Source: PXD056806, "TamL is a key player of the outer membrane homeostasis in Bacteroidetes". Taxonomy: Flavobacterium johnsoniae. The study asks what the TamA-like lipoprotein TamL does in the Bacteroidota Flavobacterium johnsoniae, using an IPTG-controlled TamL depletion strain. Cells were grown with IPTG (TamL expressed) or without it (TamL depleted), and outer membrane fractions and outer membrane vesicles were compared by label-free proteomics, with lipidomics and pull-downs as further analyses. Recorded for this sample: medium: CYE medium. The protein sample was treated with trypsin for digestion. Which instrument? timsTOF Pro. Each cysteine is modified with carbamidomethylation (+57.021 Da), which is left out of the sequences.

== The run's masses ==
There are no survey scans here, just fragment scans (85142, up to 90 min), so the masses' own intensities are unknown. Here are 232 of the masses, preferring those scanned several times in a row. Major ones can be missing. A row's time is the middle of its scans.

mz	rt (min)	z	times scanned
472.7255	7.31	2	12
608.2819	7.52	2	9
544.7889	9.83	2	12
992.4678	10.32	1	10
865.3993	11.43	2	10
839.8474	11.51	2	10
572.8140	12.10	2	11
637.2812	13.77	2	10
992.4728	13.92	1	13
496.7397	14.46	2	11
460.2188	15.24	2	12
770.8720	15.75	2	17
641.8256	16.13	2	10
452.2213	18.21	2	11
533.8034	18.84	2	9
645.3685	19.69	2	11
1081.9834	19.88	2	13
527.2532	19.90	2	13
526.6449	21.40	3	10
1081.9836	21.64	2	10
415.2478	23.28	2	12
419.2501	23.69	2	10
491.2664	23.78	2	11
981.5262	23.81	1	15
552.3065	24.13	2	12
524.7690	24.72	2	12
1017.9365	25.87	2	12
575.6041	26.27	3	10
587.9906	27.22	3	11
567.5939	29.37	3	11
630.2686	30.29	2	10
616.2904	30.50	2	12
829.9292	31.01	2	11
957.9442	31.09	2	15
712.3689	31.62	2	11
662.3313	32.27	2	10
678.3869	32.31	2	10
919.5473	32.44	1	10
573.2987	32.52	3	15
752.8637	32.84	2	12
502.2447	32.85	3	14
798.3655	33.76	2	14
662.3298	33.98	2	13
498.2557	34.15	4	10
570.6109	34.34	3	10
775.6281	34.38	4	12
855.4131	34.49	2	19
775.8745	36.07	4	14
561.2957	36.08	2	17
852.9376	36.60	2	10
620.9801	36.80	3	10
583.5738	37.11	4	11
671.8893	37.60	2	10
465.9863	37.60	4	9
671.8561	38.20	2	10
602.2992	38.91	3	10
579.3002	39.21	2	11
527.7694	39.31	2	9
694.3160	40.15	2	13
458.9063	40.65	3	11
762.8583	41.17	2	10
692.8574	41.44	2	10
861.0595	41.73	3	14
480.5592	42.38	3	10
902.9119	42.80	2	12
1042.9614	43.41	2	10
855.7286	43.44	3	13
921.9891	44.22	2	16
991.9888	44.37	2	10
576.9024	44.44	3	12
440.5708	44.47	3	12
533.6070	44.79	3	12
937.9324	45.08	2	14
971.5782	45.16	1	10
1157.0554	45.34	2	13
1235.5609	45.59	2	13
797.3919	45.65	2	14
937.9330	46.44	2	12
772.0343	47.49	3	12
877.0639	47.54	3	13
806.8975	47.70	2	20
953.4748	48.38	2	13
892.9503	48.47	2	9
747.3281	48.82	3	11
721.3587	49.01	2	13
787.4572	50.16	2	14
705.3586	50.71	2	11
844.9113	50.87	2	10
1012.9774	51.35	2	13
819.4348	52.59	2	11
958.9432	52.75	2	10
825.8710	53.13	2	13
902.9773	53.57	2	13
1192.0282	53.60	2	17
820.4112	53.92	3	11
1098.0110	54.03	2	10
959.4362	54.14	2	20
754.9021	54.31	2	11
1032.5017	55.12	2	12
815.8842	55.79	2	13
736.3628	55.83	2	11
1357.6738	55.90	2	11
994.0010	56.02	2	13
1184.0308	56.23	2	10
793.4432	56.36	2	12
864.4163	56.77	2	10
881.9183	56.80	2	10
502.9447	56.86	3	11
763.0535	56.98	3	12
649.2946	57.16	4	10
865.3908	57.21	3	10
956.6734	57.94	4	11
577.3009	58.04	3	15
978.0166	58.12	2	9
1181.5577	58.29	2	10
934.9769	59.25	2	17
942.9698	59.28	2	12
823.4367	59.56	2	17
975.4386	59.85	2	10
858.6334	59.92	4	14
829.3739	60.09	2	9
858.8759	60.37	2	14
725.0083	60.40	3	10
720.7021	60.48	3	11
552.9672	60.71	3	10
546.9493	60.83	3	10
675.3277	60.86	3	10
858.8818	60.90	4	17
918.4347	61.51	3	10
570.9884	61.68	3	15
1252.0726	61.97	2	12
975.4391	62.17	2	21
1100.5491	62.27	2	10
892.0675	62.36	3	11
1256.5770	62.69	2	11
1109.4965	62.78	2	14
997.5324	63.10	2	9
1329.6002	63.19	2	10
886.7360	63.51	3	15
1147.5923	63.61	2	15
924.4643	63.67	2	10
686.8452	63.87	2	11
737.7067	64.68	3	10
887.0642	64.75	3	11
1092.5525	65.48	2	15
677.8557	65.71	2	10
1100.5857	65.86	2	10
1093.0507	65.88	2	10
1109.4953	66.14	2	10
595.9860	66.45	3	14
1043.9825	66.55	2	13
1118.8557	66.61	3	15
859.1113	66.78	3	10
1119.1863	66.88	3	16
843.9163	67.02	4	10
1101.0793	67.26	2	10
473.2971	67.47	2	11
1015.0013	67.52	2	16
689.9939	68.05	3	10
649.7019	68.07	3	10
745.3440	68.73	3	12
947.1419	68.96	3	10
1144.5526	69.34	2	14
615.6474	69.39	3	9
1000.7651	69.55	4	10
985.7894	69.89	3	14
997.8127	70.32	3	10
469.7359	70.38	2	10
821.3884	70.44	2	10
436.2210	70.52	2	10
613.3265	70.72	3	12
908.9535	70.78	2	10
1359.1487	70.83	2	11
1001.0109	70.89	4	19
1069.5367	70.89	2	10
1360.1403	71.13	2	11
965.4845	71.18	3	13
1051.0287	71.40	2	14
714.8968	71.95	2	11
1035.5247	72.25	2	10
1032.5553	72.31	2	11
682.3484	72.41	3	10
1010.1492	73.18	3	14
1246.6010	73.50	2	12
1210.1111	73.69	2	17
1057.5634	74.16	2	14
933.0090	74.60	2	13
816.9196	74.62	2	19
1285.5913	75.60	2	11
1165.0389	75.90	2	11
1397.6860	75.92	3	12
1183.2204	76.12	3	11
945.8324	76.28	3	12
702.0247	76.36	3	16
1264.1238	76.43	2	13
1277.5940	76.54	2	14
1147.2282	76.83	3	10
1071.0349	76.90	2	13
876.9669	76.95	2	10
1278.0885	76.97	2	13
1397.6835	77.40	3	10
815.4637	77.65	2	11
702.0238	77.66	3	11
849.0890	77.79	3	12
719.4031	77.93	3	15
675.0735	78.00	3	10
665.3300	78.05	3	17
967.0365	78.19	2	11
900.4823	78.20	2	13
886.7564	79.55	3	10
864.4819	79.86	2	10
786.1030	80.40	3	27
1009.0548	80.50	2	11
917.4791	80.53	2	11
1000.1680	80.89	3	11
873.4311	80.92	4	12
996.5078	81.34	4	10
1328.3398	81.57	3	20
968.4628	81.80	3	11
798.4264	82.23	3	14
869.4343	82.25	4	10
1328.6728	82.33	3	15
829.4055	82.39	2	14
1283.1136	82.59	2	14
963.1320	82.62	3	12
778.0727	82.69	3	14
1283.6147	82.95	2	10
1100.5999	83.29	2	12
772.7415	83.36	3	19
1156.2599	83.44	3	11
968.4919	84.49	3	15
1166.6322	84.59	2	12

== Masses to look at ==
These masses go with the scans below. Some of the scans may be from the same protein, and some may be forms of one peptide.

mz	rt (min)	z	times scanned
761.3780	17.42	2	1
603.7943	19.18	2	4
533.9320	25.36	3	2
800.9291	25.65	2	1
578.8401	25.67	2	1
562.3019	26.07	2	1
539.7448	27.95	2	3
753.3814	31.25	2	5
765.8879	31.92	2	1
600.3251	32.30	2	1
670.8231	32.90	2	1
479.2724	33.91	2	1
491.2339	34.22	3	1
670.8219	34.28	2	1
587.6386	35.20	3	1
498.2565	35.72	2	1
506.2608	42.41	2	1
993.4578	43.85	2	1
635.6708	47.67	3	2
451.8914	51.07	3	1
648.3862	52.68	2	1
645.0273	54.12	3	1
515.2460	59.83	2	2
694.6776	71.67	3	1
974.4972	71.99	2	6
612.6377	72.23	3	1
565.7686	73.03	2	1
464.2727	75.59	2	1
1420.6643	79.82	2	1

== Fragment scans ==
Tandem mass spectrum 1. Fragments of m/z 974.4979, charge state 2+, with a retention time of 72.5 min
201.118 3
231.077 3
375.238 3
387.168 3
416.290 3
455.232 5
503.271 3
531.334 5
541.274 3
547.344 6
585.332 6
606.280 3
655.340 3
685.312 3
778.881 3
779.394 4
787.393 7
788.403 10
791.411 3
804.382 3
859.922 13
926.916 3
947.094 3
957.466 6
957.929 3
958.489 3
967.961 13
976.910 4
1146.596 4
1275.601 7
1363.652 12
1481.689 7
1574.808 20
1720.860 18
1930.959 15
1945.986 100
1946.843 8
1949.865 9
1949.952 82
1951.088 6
Peak annotations: y4 = 416.290, y7 +EEN = 788.403, y12 = 1363.652, y14++ +PI = 787.393, y15 +F = 1720.860, b5 = 585.332, y14-NH3++ = 778.881, b4-NH3 = 455.232, b6-NH3 = 655.340
Call: LNFPISCSQIEENGIVK (prob. 90%)

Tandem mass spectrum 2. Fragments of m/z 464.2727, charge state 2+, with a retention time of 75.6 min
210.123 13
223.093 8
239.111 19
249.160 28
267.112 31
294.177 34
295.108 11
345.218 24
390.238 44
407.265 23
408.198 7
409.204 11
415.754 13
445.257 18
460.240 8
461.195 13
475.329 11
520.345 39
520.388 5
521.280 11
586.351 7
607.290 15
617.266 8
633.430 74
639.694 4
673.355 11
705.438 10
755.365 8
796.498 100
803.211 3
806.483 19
Peak annotations: y2 +FK = 294.177, y3 +L = 407.265, y4 +L = 520.345, y5 +I = 633.430, y6 +Y = 796.498, b2 +MY = 295.108, b3 +I = 408.198, b4 +L = 521.280, y3-NH3 = 390.238, a2 = 267.112
Call: MYILLFK (prob. 99%)

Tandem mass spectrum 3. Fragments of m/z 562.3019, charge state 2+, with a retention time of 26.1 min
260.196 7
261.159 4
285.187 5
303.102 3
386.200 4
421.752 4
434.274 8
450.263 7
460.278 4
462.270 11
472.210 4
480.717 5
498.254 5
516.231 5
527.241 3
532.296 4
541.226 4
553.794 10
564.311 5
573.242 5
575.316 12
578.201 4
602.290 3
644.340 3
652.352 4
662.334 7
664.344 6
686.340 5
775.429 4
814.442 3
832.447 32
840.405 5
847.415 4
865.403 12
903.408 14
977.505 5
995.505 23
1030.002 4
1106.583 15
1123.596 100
Peak annotations: y2 +LK = 260.196, y4 +EA = 460.278, y6 +SD = 662.334, y7 +I = 775.429, y8 +G = 832.447, y9 +Y = 995.505, y9++ = 498.254, b4 = 462.270, b9 = 977.505, y8-H2O = 814.442, a4 = 434.274, prec-NH3++ = 553.794, prec = 1123.596
Call: KYGISDEALK (prob. 99%)

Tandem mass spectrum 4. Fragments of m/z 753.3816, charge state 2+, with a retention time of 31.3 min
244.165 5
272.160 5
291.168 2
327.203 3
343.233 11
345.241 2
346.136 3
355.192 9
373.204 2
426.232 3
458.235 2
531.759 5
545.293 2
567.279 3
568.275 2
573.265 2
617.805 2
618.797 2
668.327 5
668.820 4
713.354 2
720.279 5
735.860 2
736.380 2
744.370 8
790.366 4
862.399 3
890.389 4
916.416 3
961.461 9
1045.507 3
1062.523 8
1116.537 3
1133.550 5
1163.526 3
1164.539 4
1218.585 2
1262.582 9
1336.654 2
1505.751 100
Peak annotations: y2 +PK = 244.165, y3 +V = 343.233, y8 = 961.461, y9 +T = 1062.523, y9++ = 531.759, y10 +A = 1133.550, y10++ = 567.279, y11++ +T = 617.805, y12++ +T = 668.327, b3 +GIT = 272.160, b4 +T = 373.204, b6 +AT = 545.293, b11 = 1163.526, b12 +V = 1262.582, b5-H2O = 426.232, b11-H2O++ = 573.265, prec-H2O++ = 744.370, prec = 1505.751, b11 M+1 = 1164.539
Call: GITTATEDKMDVPK (prob. 99%)

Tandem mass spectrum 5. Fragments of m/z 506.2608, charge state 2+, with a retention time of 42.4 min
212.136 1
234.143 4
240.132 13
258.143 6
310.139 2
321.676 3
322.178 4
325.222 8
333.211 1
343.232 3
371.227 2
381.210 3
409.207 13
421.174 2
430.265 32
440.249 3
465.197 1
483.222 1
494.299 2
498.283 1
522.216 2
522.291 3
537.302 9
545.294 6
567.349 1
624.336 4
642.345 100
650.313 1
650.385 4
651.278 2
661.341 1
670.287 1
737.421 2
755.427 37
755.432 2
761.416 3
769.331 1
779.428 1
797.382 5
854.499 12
Peak annotations: y6 = 797.382, b3 +ITK = 343.232, y5-H2O = 651.278, b3-H2O = 325.222, b4-H2O = 440.249
Call: ITKDYDTR (prob. 90%)
Probable second peptide in the scan: GTVLPDPVKS/2 at m/z 506.79, with y2 = 234.143, b3 = 258.143, y3 = 333.211, b4 = 371.227, y4 = 430.265, y5 = 545.294, y6 = 642.345, y7 = 755.432, b8 = 779.428, y8 = 854.499

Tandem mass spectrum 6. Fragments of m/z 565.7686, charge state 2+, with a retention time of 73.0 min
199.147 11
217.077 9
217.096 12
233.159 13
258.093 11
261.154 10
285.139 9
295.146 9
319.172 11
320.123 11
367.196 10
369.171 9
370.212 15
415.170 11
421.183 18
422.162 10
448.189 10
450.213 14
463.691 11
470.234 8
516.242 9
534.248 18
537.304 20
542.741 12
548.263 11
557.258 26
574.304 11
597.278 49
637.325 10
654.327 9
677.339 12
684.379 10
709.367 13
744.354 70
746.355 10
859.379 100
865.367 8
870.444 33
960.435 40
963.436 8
Peak annotations: y3 +SGR = 319.172, y4 +M = 450.213, y5 +F = 597.278, y6 +F = 744.354, y7 +D = 859.379, y8 +T = 960.435, b5 = 534.248, y7-H2O++ = 421.183, b4-H2O = 369.171, b5-H2O = 516.242, prec-NH3++ = 557.258, internal FF = 295.146
Call: GITDFFMSGR (prob. 99%)

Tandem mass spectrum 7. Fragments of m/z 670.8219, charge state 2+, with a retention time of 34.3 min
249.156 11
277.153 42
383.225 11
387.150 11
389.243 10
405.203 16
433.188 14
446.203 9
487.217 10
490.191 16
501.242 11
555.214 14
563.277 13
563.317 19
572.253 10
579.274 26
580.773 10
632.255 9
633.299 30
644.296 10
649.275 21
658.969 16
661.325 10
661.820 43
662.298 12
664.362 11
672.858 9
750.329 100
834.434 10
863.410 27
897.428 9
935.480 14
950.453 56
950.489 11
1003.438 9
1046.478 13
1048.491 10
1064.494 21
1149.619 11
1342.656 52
Peak annotations: y3 +TER = 405.203, y5 +DE = 649.275, y6 +T = 750.329, y7 +I = 863.410, y8 +S = 950.453, y9 +N = 1064.494, b2 +YL = 277.153, y5-NH3 = 632.255, y9-H2O = 1046.478, y10-NH3++ = 580.773, a2 = 249.156, prec-H2O++ = 661.820, prec-NH3++ = 662.298
Call: YLNSITDETER (prob. 99%)

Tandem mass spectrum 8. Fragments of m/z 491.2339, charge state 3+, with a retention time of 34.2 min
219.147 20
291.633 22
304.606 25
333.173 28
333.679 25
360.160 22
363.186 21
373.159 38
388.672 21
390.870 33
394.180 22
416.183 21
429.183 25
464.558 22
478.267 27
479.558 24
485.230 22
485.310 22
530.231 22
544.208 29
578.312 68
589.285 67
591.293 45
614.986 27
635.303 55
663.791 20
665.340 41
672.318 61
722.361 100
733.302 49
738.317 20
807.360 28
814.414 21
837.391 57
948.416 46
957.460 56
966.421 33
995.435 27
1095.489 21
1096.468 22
Peak annotations: y4 = 578.312, y5 +S = 665.340, y5++ = 333.173, y6 +G = 722.361, y7 +D = 837.391, y8 +E = 966.421, y9 +E = 1095.489, b5 = 635.303, b7 +DG = 807.360, y8-H2O = 948.416, y11-NH3++ = 663.791, b6-NH3 = 733.302, prec-H2O+++ = 485.230
Call: KFTEEDGSFHFK (prob. 99%)

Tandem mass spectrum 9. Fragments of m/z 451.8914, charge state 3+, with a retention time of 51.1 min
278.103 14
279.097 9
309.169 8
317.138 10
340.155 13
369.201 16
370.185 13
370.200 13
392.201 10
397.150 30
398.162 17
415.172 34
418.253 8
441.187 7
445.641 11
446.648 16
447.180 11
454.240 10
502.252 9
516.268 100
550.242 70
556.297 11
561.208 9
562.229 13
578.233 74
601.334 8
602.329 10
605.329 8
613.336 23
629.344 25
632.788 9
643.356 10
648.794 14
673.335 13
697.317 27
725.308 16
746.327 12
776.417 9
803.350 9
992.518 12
Peak annotations: y3 +GHR = 369.201, y4 +F = 516.268, y5 +I = 629.344, y6 +F = 776.417, b3 +HYN = 415.172, b4 +Y = 578.233, b5 +F = 725.308, b4-NH3 = 561.208, a4 = 550.242
Call: HYNYFIFGHR (prob. 90%)

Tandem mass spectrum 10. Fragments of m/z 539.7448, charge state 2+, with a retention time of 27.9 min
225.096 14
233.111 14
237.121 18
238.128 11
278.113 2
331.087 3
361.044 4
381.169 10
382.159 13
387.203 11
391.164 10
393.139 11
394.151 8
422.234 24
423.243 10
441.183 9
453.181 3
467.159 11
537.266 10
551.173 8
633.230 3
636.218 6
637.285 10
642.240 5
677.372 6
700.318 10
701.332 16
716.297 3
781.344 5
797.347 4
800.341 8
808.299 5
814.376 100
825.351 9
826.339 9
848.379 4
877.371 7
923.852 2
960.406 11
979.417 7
Peak annotations: y3 +FQK = 422.234, y4 +D = 537.266, y5 +Y = 700.318, y6 +N = 814.376, y6-NH3 = 797.347, y7-NH3 = 960.406, a2 = 237.121, internal YN = 278.113, internal DFQ = 391.164, internal NYD = 393.139
Call: TYNYDFQK (prob. 99%)

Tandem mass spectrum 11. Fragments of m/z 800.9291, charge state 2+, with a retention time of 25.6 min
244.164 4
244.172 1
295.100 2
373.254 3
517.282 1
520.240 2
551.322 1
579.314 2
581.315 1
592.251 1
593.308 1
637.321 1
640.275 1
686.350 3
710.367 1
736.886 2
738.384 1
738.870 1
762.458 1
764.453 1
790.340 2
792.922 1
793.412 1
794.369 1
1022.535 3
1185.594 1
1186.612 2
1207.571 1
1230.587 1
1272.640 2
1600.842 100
Peak annotations: y2 +PK = 244.164, y6 = 762.458, y8 +ME = 1022.535, y9 +Y = 1185.594, y9++ = 593.308, y10 +S = 1272.640, y11++ +V = 686.350, y12++ +T = 736.886, b5 = 579.314, b6 +M = 710.367, a5 = 551.322, prec = 1600.842
Call: KTVSYMEYQVKPK (prob. 90%)

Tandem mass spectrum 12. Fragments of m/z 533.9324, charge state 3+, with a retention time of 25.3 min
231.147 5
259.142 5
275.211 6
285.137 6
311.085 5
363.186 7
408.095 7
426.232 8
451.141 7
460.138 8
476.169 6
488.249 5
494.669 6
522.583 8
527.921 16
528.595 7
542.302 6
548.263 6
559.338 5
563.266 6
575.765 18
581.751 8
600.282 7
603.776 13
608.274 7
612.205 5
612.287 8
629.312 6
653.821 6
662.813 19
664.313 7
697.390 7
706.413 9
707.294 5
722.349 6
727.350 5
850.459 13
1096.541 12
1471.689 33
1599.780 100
Peak annotations: y2 +KK = 275.211, y4 +HF = 559.338, y5 +F = 706.413, y7 +GS = 850.459, y10++ +EED = 612.287, y11++ +T = 662.813, y12 +F = 1471.689, b12++ = 727.350, y4-NH3 = 542.302, y10-NH3++ = 603.776, b2-NH3 = 259.142, b4-H2O = 488.249, prec-H2O+++ = 527.921, prec = 1599.780
Call: KFTEEDGSFHFKK (prob. 99%)

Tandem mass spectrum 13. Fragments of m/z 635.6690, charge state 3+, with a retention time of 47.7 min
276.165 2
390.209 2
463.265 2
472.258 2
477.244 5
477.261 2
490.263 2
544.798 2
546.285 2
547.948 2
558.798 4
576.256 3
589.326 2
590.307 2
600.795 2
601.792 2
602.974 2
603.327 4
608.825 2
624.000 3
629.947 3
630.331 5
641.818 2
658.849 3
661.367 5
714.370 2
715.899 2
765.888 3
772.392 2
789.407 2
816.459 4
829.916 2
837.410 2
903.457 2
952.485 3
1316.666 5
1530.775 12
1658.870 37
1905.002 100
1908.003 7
Peak annotations: y4 = 390.209, y5 +S = 477.244, y7 +AL = 661.367, y8 +Q = 789.407, y9 +Y = 952.485, y12 +VQH = 1316.666, y12++ = 658.849, y14 +DV = 1530.775, y14++ = 765.888, y15 +K = 1658.870, y16++ +F = 903.457, b4 = 490.263, b5 +V = 589.326, b7 +VQ = 816.459, b8++ +H = 477.261, b9++ +Y = 558.798, y8-NH3 = 772.392, y11-NH3++ = 600.795, b4-H2O = 472.258, prec = 1905.002
Call: VFKDVVQHYQALSSAGR (prob. 99%)

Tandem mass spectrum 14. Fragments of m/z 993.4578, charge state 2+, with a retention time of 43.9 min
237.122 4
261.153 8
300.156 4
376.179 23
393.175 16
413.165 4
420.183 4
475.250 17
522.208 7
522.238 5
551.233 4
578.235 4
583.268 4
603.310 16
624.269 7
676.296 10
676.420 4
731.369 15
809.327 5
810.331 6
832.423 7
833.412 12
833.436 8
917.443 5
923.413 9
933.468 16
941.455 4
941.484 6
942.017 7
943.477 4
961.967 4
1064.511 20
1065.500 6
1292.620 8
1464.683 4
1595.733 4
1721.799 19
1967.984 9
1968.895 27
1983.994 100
Peak annotations: y2 +NK = 261.153, y3 +D = 376.179, y4 +V = 475.250, y5 +Q = 603.310, y6 +Q = 731.369, y7 +T = 832.423, y8 +T = 933.468, y9 +M = 1064.511, y11 +DL = 1292.620, y13 +TA = 1464.683, y15 +QE = 1721.799, b3 +TYQ = 393.175, b7 = 809.327, b6-H2O = 676.296, a2 = 237.122, internal ADL = 300.156
Call: TYQETADLMTTQQVDNK (prob. 99%)

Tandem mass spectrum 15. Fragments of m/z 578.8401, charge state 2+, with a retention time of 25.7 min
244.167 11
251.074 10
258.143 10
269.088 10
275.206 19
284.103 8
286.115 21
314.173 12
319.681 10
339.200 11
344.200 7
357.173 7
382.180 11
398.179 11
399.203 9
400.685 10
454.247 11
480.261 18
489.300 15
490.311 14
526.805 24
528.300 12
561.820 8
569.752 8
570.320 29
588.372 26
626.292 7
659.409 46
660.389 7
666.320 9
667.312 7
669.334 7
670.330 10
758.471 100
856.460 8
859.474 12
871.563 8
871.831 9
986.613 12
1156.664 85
Peak annotations: y2 +KK = 275.206, y4 +VD = 489.300, y5 +V = 588.372, y6 +A = 659.409, y7 +V = 758.471, y8 +I = 871.563, b3 +NGN = 286.115, b4 +I = 399.203, b3-NH3 = 269.088, b5-H2O = 480.261, prec-NH3++ = 570.320, prec = 1156.664, internal VVD = 314.173
Call: NGNIVAVVDKK (prob. 99%)

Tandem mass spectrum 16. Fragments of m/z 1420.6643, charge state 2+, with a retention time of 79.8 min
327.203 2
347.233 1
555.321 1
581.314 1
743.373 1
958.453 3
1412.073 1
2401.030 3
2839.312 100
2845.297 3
Peak annotations: no ion series assigned
Call: no peptide assigned

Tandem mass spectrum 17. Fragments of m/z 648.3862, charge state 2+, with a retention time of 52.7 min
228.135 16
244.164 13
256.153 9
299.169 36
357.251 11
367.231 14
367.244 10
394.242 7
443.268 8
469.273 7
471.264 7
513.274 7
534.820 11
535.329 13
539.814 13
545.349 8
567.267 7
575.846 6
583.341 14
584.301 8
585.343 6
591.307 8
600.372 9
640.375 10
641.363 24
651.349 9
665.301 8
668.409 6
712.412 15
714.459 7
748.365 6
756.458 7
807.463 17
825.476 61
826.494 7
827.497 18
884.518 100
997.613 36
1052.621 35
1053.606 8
Peak annotations: y2 +PK = 244.164, y3 +L = 357.251, y5 +DK = 600.372, y7 +NL = 827.497, y8 +G = 884.518, y9 +I = 997.613, y10++ +A = 534.820, b2 +LN = 228.135, b3 +A = 299.169, b5 +IG = 469.273, b10 = 1052.621, y5-NH3 = 583.341, b4-H2O = 394.242
Call: LNAIGNLDKLPK (prob. 99%)

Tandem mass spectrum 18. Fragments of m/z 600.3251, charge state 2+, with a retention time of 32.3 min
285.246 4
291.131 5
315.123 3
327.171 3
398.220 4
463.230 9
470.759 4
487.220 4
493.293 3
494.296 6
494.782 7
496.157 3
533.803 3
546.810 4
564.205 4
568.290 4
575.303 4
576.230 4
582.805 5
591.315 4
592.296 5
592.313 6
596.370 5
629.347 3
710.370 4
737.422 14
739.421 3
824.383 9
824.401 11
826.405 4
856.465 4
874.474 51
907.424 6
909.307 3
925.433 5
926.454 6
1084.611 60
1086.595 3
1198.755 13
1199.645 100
Peak annotations: y6 = 737.422, y7 +H = 874.474, y9 +PL = 1084.611, b4 = 463.230, b7 +FVD = 824.401, b8 +T = 925.433, y7-H2O = 856.465, y9-H2O++ = 533.803, b5-H2O = 592.296, b8-H2O = 907.424, prec-H2O++ = 591.315, prec = 1199.645, internal LHF = 398.220
Call: DPLHFVDTKK (prob. 99%)

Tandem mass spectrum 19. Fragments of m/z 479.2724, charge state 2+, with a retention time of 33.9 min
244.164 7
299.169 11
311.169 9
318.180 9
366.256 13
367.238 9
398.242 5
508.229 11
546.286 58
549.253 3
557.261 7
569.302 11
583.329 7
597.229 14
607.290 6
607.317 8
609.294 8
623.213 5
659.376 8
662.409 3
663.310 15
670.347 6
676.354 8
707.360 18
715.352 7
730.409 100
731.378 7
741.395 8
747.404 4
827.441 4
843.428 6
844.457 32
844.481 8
Against scan 17, the neutral mass is about 338.23 Da lighter. Recurring here: that scan's b3. Shifted by that mass: that scan's y8 to 546.286 (y5 here), y9 to 659.376 (y6 here).
Peak annotations: y5 = 546.286, y6 +I = 659.376, y7 +A = 730.409, y8 +N = 844.457, b3 +LNA = 299.169, b6 +IGN = 583.329, y8-NH3 = 827.441, internal IGNL = 398.242
Call: LNAIGNLDK (prob. 99%)

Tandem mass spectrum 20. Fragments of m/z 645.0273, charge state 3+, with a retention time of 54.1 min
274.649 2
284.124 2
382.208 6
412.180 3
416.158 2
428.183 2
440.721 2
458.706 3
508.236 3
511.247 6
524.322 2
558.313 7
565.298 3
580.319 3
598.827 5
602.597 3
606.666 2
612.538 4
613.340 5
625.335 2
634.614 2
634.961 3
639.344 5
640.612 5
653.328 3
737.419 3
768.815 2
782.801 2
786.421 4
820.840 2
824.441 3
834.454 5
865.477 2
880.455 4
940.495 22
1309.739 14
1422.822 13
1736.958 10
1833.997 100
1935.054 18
Peak annotations: y4 = 558.313, y6 +EV = 786.421, y8 +PG = 940.495, y11++ +GAK = 598.827, y12 +I = 1309.739, y13 +I = 1422.822, y16 +ANE = 1736.958, y17 +P = 1833.997, b4 = 382.208, b5 +E = 511.247, b7 +II = 737.419, b9 +GA = 865.477, y15-H2O++ = 824.441, prec-NH3+++ = 639.344, internal PGE = 284.124, internal PANE = 412.180
Call: VPANEIIGAKPGEVFVHR (prob. 99%)

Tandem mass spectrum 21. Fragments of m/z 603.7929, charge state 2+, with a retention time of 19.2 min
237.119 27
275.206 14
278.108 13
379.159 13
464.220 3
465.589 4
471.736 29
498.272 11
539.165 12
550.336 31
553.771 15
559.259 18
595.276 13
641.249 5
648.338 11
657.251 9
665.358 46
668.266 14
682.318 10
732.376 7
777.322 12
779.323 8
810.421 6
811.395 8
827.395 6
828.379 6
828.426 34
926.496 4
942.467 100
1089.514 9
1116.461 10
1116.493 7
Relative to scan 10, the neutral mass is about 128.10 Da heavier. Moved by the same mass: that scan's y3 to 550.336 (y4 here), y4 to 665.358 (y5 here), y5 to 828.426 (y6 here), y6 to 942.467 (y7 here).
Peak annotations: y2 +KK = 275.206, y4 +FQ = 550.336, y5 +D = 665.358, y6 +Y = 828.426, y7 +N = 942.467, y7++ = 471.736, b3 +TYN = 379.159, b5 +YD = 657.251, y5-NH3 = 648.338, y6-H2O = 810.421, y6-NH3 = 811.395, a2 = 237.119, prec-NH3++ = 595.276
Call: TYNYDFQKK (prob. 99%)

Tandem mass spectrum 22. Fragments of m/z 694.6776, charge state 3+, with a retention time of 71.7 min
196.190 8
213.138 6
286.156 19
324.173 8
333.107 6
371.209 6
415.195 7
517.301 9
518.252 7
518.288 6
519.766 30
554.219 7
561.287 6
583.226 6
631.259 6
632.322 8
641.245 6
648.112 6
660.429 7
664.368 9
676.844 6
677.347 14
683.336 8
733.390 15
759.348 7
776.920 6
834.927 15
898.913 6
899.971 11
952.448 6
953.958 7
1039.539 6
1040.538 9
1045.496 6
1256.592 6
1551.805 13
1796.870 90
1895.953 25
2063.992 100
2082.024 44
Peak annotations: y5 = 517.301, y6 +F = 664.368, y9++ +PNY = 519.766, y12++ +AKD = 676.844, y13++ +L = 733.390, y16 +EDS = 1796.870, y17 +V = 1895.953, b2 +WV = 286.156, b3 +E = 415.195, y6-NH3++ = 324.173, y11-H2O++ = 632.322, prec = 2082.024
Call: WVEDSLAKDPNYFADLAK (prob. 90%)

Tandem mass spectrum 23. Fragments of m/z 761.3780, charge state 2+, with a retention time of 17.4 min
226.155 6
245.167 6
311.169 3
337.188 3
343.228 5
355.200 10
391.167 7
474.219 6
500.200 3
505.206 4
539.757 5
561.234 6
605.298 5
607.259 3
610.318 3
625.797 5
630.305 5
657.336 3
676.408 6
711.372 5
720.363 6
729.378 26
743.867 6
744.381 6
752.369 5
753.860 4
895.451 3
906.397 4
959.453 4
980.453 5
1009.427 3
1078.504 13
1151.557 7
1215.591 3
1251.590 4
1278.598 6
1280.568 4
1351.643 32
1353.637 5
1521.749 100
Compared with scan 4, the neutral mass is about 15.99 Da heavier. Shared peaks include scan 4's y3. Shifted by that mass, divided by the ion's charge: scan 4's b12 to 1278.598, y9 to 1078.504, y9++ to 539.757, y11++ to 625.797.
Peak annotations: y3 +VPK = 343.228, y5 +M(ox)D = 605.298, y9 = 1078.504, y9++ = 539.757, y11++ +TA = 625.797, y12 +T = 1351.643, b12 = 1278.598, y2-H2O = 226.155, y8-H2O = 959.453, b4-H2O = 355.200, prec-CH4SO++ = 729.378, prec-H2O++ = 752.369, prec = 1521.749, internal DKM(ox) = 391.167, internal TEDK = 474.219
Call: GITTATEDKM(ox)DVPK (prob. 90%)

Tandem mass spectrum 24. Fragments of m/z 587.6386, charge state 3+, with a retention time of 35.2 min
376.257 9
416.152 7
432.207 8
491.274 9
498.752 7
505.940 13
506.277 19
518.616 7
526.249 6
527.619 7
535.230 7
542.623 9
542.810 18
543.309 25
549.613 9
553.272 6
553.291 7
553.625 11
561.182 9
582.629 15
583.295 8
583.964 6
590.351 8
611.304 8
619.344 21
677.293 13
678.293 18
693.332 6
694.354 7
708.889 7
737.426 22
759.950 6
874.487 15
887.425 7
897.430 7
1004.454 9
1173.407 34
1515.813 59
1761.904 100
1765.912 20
Peak annotations: y3 +TKK = 376.257, y4 +D = 491.274, y5 +V = 590.351, y6 +F = 737.426, y7 +H = 874.487, y9++ +PL = 542.810, y13 = 1515.813, y13+++ = 505.940, b6 = 677.293, b8 +PL = 887.425, b12++ = 693.332, b4-H2O = 416.152, internal TSKD = 432.207, y13+++ M+1 = 506.277
Call: NMTSKDPLHFVDTKK (prob. 99%)

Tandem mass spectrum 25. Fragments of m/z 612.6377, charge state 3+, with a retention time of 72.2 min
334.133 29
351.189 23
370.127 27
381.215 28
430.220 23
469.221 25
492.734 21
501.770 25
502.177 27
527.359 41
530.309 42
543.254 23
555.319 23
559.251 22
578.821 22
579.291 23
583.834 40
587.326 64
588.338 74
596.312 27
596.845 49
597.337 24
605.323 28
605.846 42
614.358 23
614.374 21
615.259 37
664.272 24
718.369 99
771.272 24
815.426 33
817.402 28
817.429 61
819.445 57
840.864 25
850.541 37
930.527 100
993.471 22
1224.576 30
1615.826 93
Peak annotations: y4 = 530.309, y5 +G = 587.326, y6 +M = 718.369, y7 +V = 817.429, y8 +I = 930.527, y14 = 1615.826, internal NEEE = 502.177
Call: GYANEEELIVMGHVFK (prob. 90%)

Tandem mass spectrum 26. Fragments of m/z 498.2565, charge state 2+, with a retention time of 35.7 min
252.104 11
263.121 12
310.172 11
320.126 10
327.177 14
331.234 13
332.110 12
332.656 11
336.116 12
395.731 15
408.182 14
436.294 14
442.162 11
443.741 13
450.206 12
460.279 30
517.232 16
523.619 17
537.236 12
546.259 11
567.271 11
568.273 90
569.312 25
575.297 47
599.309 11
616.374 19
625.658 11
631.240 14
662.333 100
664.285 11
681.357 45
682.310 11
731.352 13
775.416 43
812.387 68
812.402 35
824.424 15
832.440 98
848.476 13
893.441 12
Compared with scan 3, the neutral mass is about 128.09 Da lighter. Shared peaks include that scan's y4, y6, y7 and y8.
Peak annotations: y3 +ALK = 331.234, y4 +E = 460.279, y5 +D = 575.297, y6 +S = 662.333, y7 +I = 775.416, y8 +G = 832.440, internal SDE = 332.110
Call: YGISDEALK (prob. 99%)

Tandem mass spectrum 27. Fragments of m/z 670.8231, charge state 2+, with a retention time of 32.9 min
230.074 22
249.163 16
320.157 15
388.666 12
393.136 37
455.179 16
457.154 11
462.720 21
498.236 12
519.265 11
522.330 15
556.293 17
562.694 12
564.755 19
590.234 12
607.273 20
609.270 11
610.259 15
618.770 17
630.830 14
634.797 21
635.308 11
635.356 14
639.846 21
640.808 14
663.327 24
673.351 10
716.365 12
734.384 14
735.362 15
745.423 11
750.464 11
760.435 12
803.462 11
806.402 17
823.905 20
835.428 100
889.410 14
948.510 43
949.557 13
Peak annotations: y8 = 734.384, y9 +T = 835.428, y10 +I = 948.510, y11++ +Y = 556.293, b2 +ND = 230.074, b3 +Y = 393.136, b5 +IT = 607.273, y8-H2O = 716.365
Call: NDYITSSGGTLGR (prob. 90%)

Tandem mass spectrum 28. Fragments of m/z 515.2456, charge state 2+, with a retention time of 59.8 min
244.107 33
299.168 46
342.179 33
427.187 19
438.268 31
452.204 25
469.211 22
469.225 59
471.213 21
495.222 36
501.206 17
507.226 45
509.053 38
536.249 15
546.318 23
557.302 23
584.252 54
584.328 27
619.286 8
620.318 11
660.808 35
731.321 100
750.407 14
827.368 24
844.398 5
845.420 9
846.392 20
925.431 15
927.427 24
Peak annotations: y3 +YMR = 469.225, y4 +D = 584.252, y5 +F = 731.321, y6 +I = 844.398
Call: NAIFDYMR (prob. 99%)

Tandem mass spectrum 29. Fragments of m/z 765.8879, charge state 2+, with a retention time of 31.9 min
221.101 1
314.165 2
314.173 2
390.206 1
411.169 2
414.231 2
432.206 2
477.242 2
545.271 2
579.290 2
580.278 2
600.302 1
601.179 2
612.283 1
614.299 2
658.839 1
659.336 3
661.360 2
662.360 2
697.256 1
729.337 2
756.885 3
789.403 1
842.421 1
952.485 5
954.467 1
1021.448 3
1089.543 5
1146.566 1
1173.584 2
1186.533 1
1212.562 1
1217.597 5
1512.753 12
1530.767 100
Against scan 13, the neutral mass is about 374.22 Da lighter. Recurring here: scan 13's y4, y5, y7, y9 and y12++.
Peak annotations: y4 = 390.206, y5 +S = 477.242, y7 +AL = 661.360, y9 +YQ = 952.485, y10 +H = 1089.543, y10++ = 545.271, y11 +Q = 1217.597, y12++ +V = 658.839, b3 +DVV = 314.173, b5 +QH = 579.290, y11-H2O++ = 600.302, prec-H2O++ = 756.885, prec = 1530.767
Call: DVVQHYQALSSAGR (prob. 99%)

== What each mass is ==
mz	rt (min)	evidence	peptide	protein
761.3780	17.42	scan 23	GITTATEDKM(ox)DVPK	accD
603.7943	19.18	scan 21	TYNYDFQKK	Phosphatidate phosphatase APP1 catalytic domain-containing protein (A5FIS0)
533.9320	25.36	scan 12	KFTEEDGSFHFKK	DNA-binding protein (A0A1M5PUZ5)
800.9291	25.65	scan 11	KTVSYMEYQVKPK	Peptidoglycan-binding LysM (A5FHB6)
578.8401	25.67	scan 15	NGNIVAVVDKK	Peptidoglycan-binding LysM (A5FHB6)
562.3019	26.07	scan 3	KYGISDEALK	Peptidoglycan-binding LysM (A5FHB6)
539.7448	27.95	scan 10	TYNYDFQK	Phosphatidate phosphatase APP1 catalytic domain-containing protein (A5FIS0)
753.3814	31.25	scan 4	GITTATEDKMDVPK	accD
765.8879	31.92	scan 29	DVVQHYQALSSAGR	Phosphatidate phosphatase APP1 catalytic domain-containing protein (A5FIS0)
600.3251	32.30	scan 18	DPLHFVDTKK	accD
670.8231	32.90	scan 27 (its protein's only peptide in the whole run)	NDYITSSGGTLGR	PA14 domain-containing protein (A0A1M5W9W2) (rests on one peptide)
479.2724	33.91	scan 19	LNAIGNLDK	Isoprenyl transferase (A5FJ91)
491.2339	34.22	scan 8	KFTEEDGSFHFK	DNA-binding protein (A0A1M5PUZ5)
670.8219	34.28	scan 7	YLNSITDETER	Carbonic anhydrase 2 (A0A1M5IZK7)
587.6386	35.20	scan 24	NMTSKDPLHFVDTKK	accD
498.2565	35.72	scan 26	YGISDEALK	Peptidoglycan-binding LysM (A5FHB6)
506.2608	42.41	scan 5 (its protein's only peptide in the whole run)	ITKDYDTR	Uncharacterized protein (A5FCA4) (rests on one peptide)
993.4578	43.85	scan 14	TYQETADLMTTQQVDNK	Peptidoglycan-binding LysM (A5FHB6)
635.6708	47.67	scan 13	VFKDVVQHYQALSSAGR	Phosphatidate phosphatase APP1 catalytic domain-containing protein (A5FIS0)
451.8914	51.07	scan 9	HYNYFIFGHR	UDP-2,3-diacylglucosamine hydrolase (A0A1M5TG52)
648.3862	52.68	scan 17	LNAIGNLDKLPK	Isoprenyl transferase (A5FJ91)
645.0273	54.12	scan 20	VPANEIIGAKPGEVFVHR	Carbonic anhydrase 2 (A0A1M5IZK7)
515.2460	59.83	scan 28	NAIFDYMR	Peptidoglycan-binding LysM (A5FHB6)
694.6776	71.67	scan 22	WVEDSLAKDPNYFADLAK	Carbonic anhydrase 2 (A0A1M5IZK7)
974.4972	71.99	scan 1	LNFPISCSQIEENGIVK	YD repeat-containing protein (A0A1M6Q5X7)
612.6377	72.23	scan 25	GYANEEELIVMGHVFK	Phosphatidate phosphatase APP1 catalytic domain-containing protein (A5FIS0)
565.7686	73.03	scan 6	GITDFFMSGR	Phosphatidate phosphatase APP1 catalytic domain-containing protein (A5FIS0)
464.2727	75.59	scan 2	MYILLFK	Phosphatidate phosphatase APP1 catalytic domain-containing protein (A5FIS0)
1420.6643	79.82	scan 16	no label	-

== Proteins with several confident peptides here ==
- Scans 2, 6, 10, 13, 21, 25 and 29: 7 peptides of Phosphatidate phosphatase APP1 catalytic domain-containing protein (Fjoh_1861, A5FIS0). These scans cover residues 10-25, 27-35, 140-146, 153-169 and 214-223 of its 320 residues.
- Scans 3, 11, 14, 15, 26 and 28: 6 peptides of Peptidoglycan-binding LysM (Fjoh_2379, A5FHB6). These scans cover residues 109-118, 232-244, 484-491, 494-504 and 651-667 of its 698 residues.
- Scans 4, 18, 23 and 24: 3 peptides of Acetyl-coenzyme A carboxylase carboxyl transferase subunit beta (accD, A5FJY2). These scans cover residues 10-23 and 77-91 of its 284 residues.
- Scans 7, 20 and 22: 3 peptides of Carbonic anhydrase 2 (SAMN05444388_102319, A0A1M5IZK7). These scans cover residues 29-46, 62-79 and 148-158 of its 225 residues.
- Scans 8 and 12: 2 peptides of DNA-binding protein (SAMN05444388_10662, A0A1M5PUZ5). These scans cover residues 50-62 of its 127 residues.
- Scans 17 and 19: 2 peptides of Isoprenyl transferase (Fjoh_1691, A5FJ91). These scans cover residues 102-113 of its 246 residues.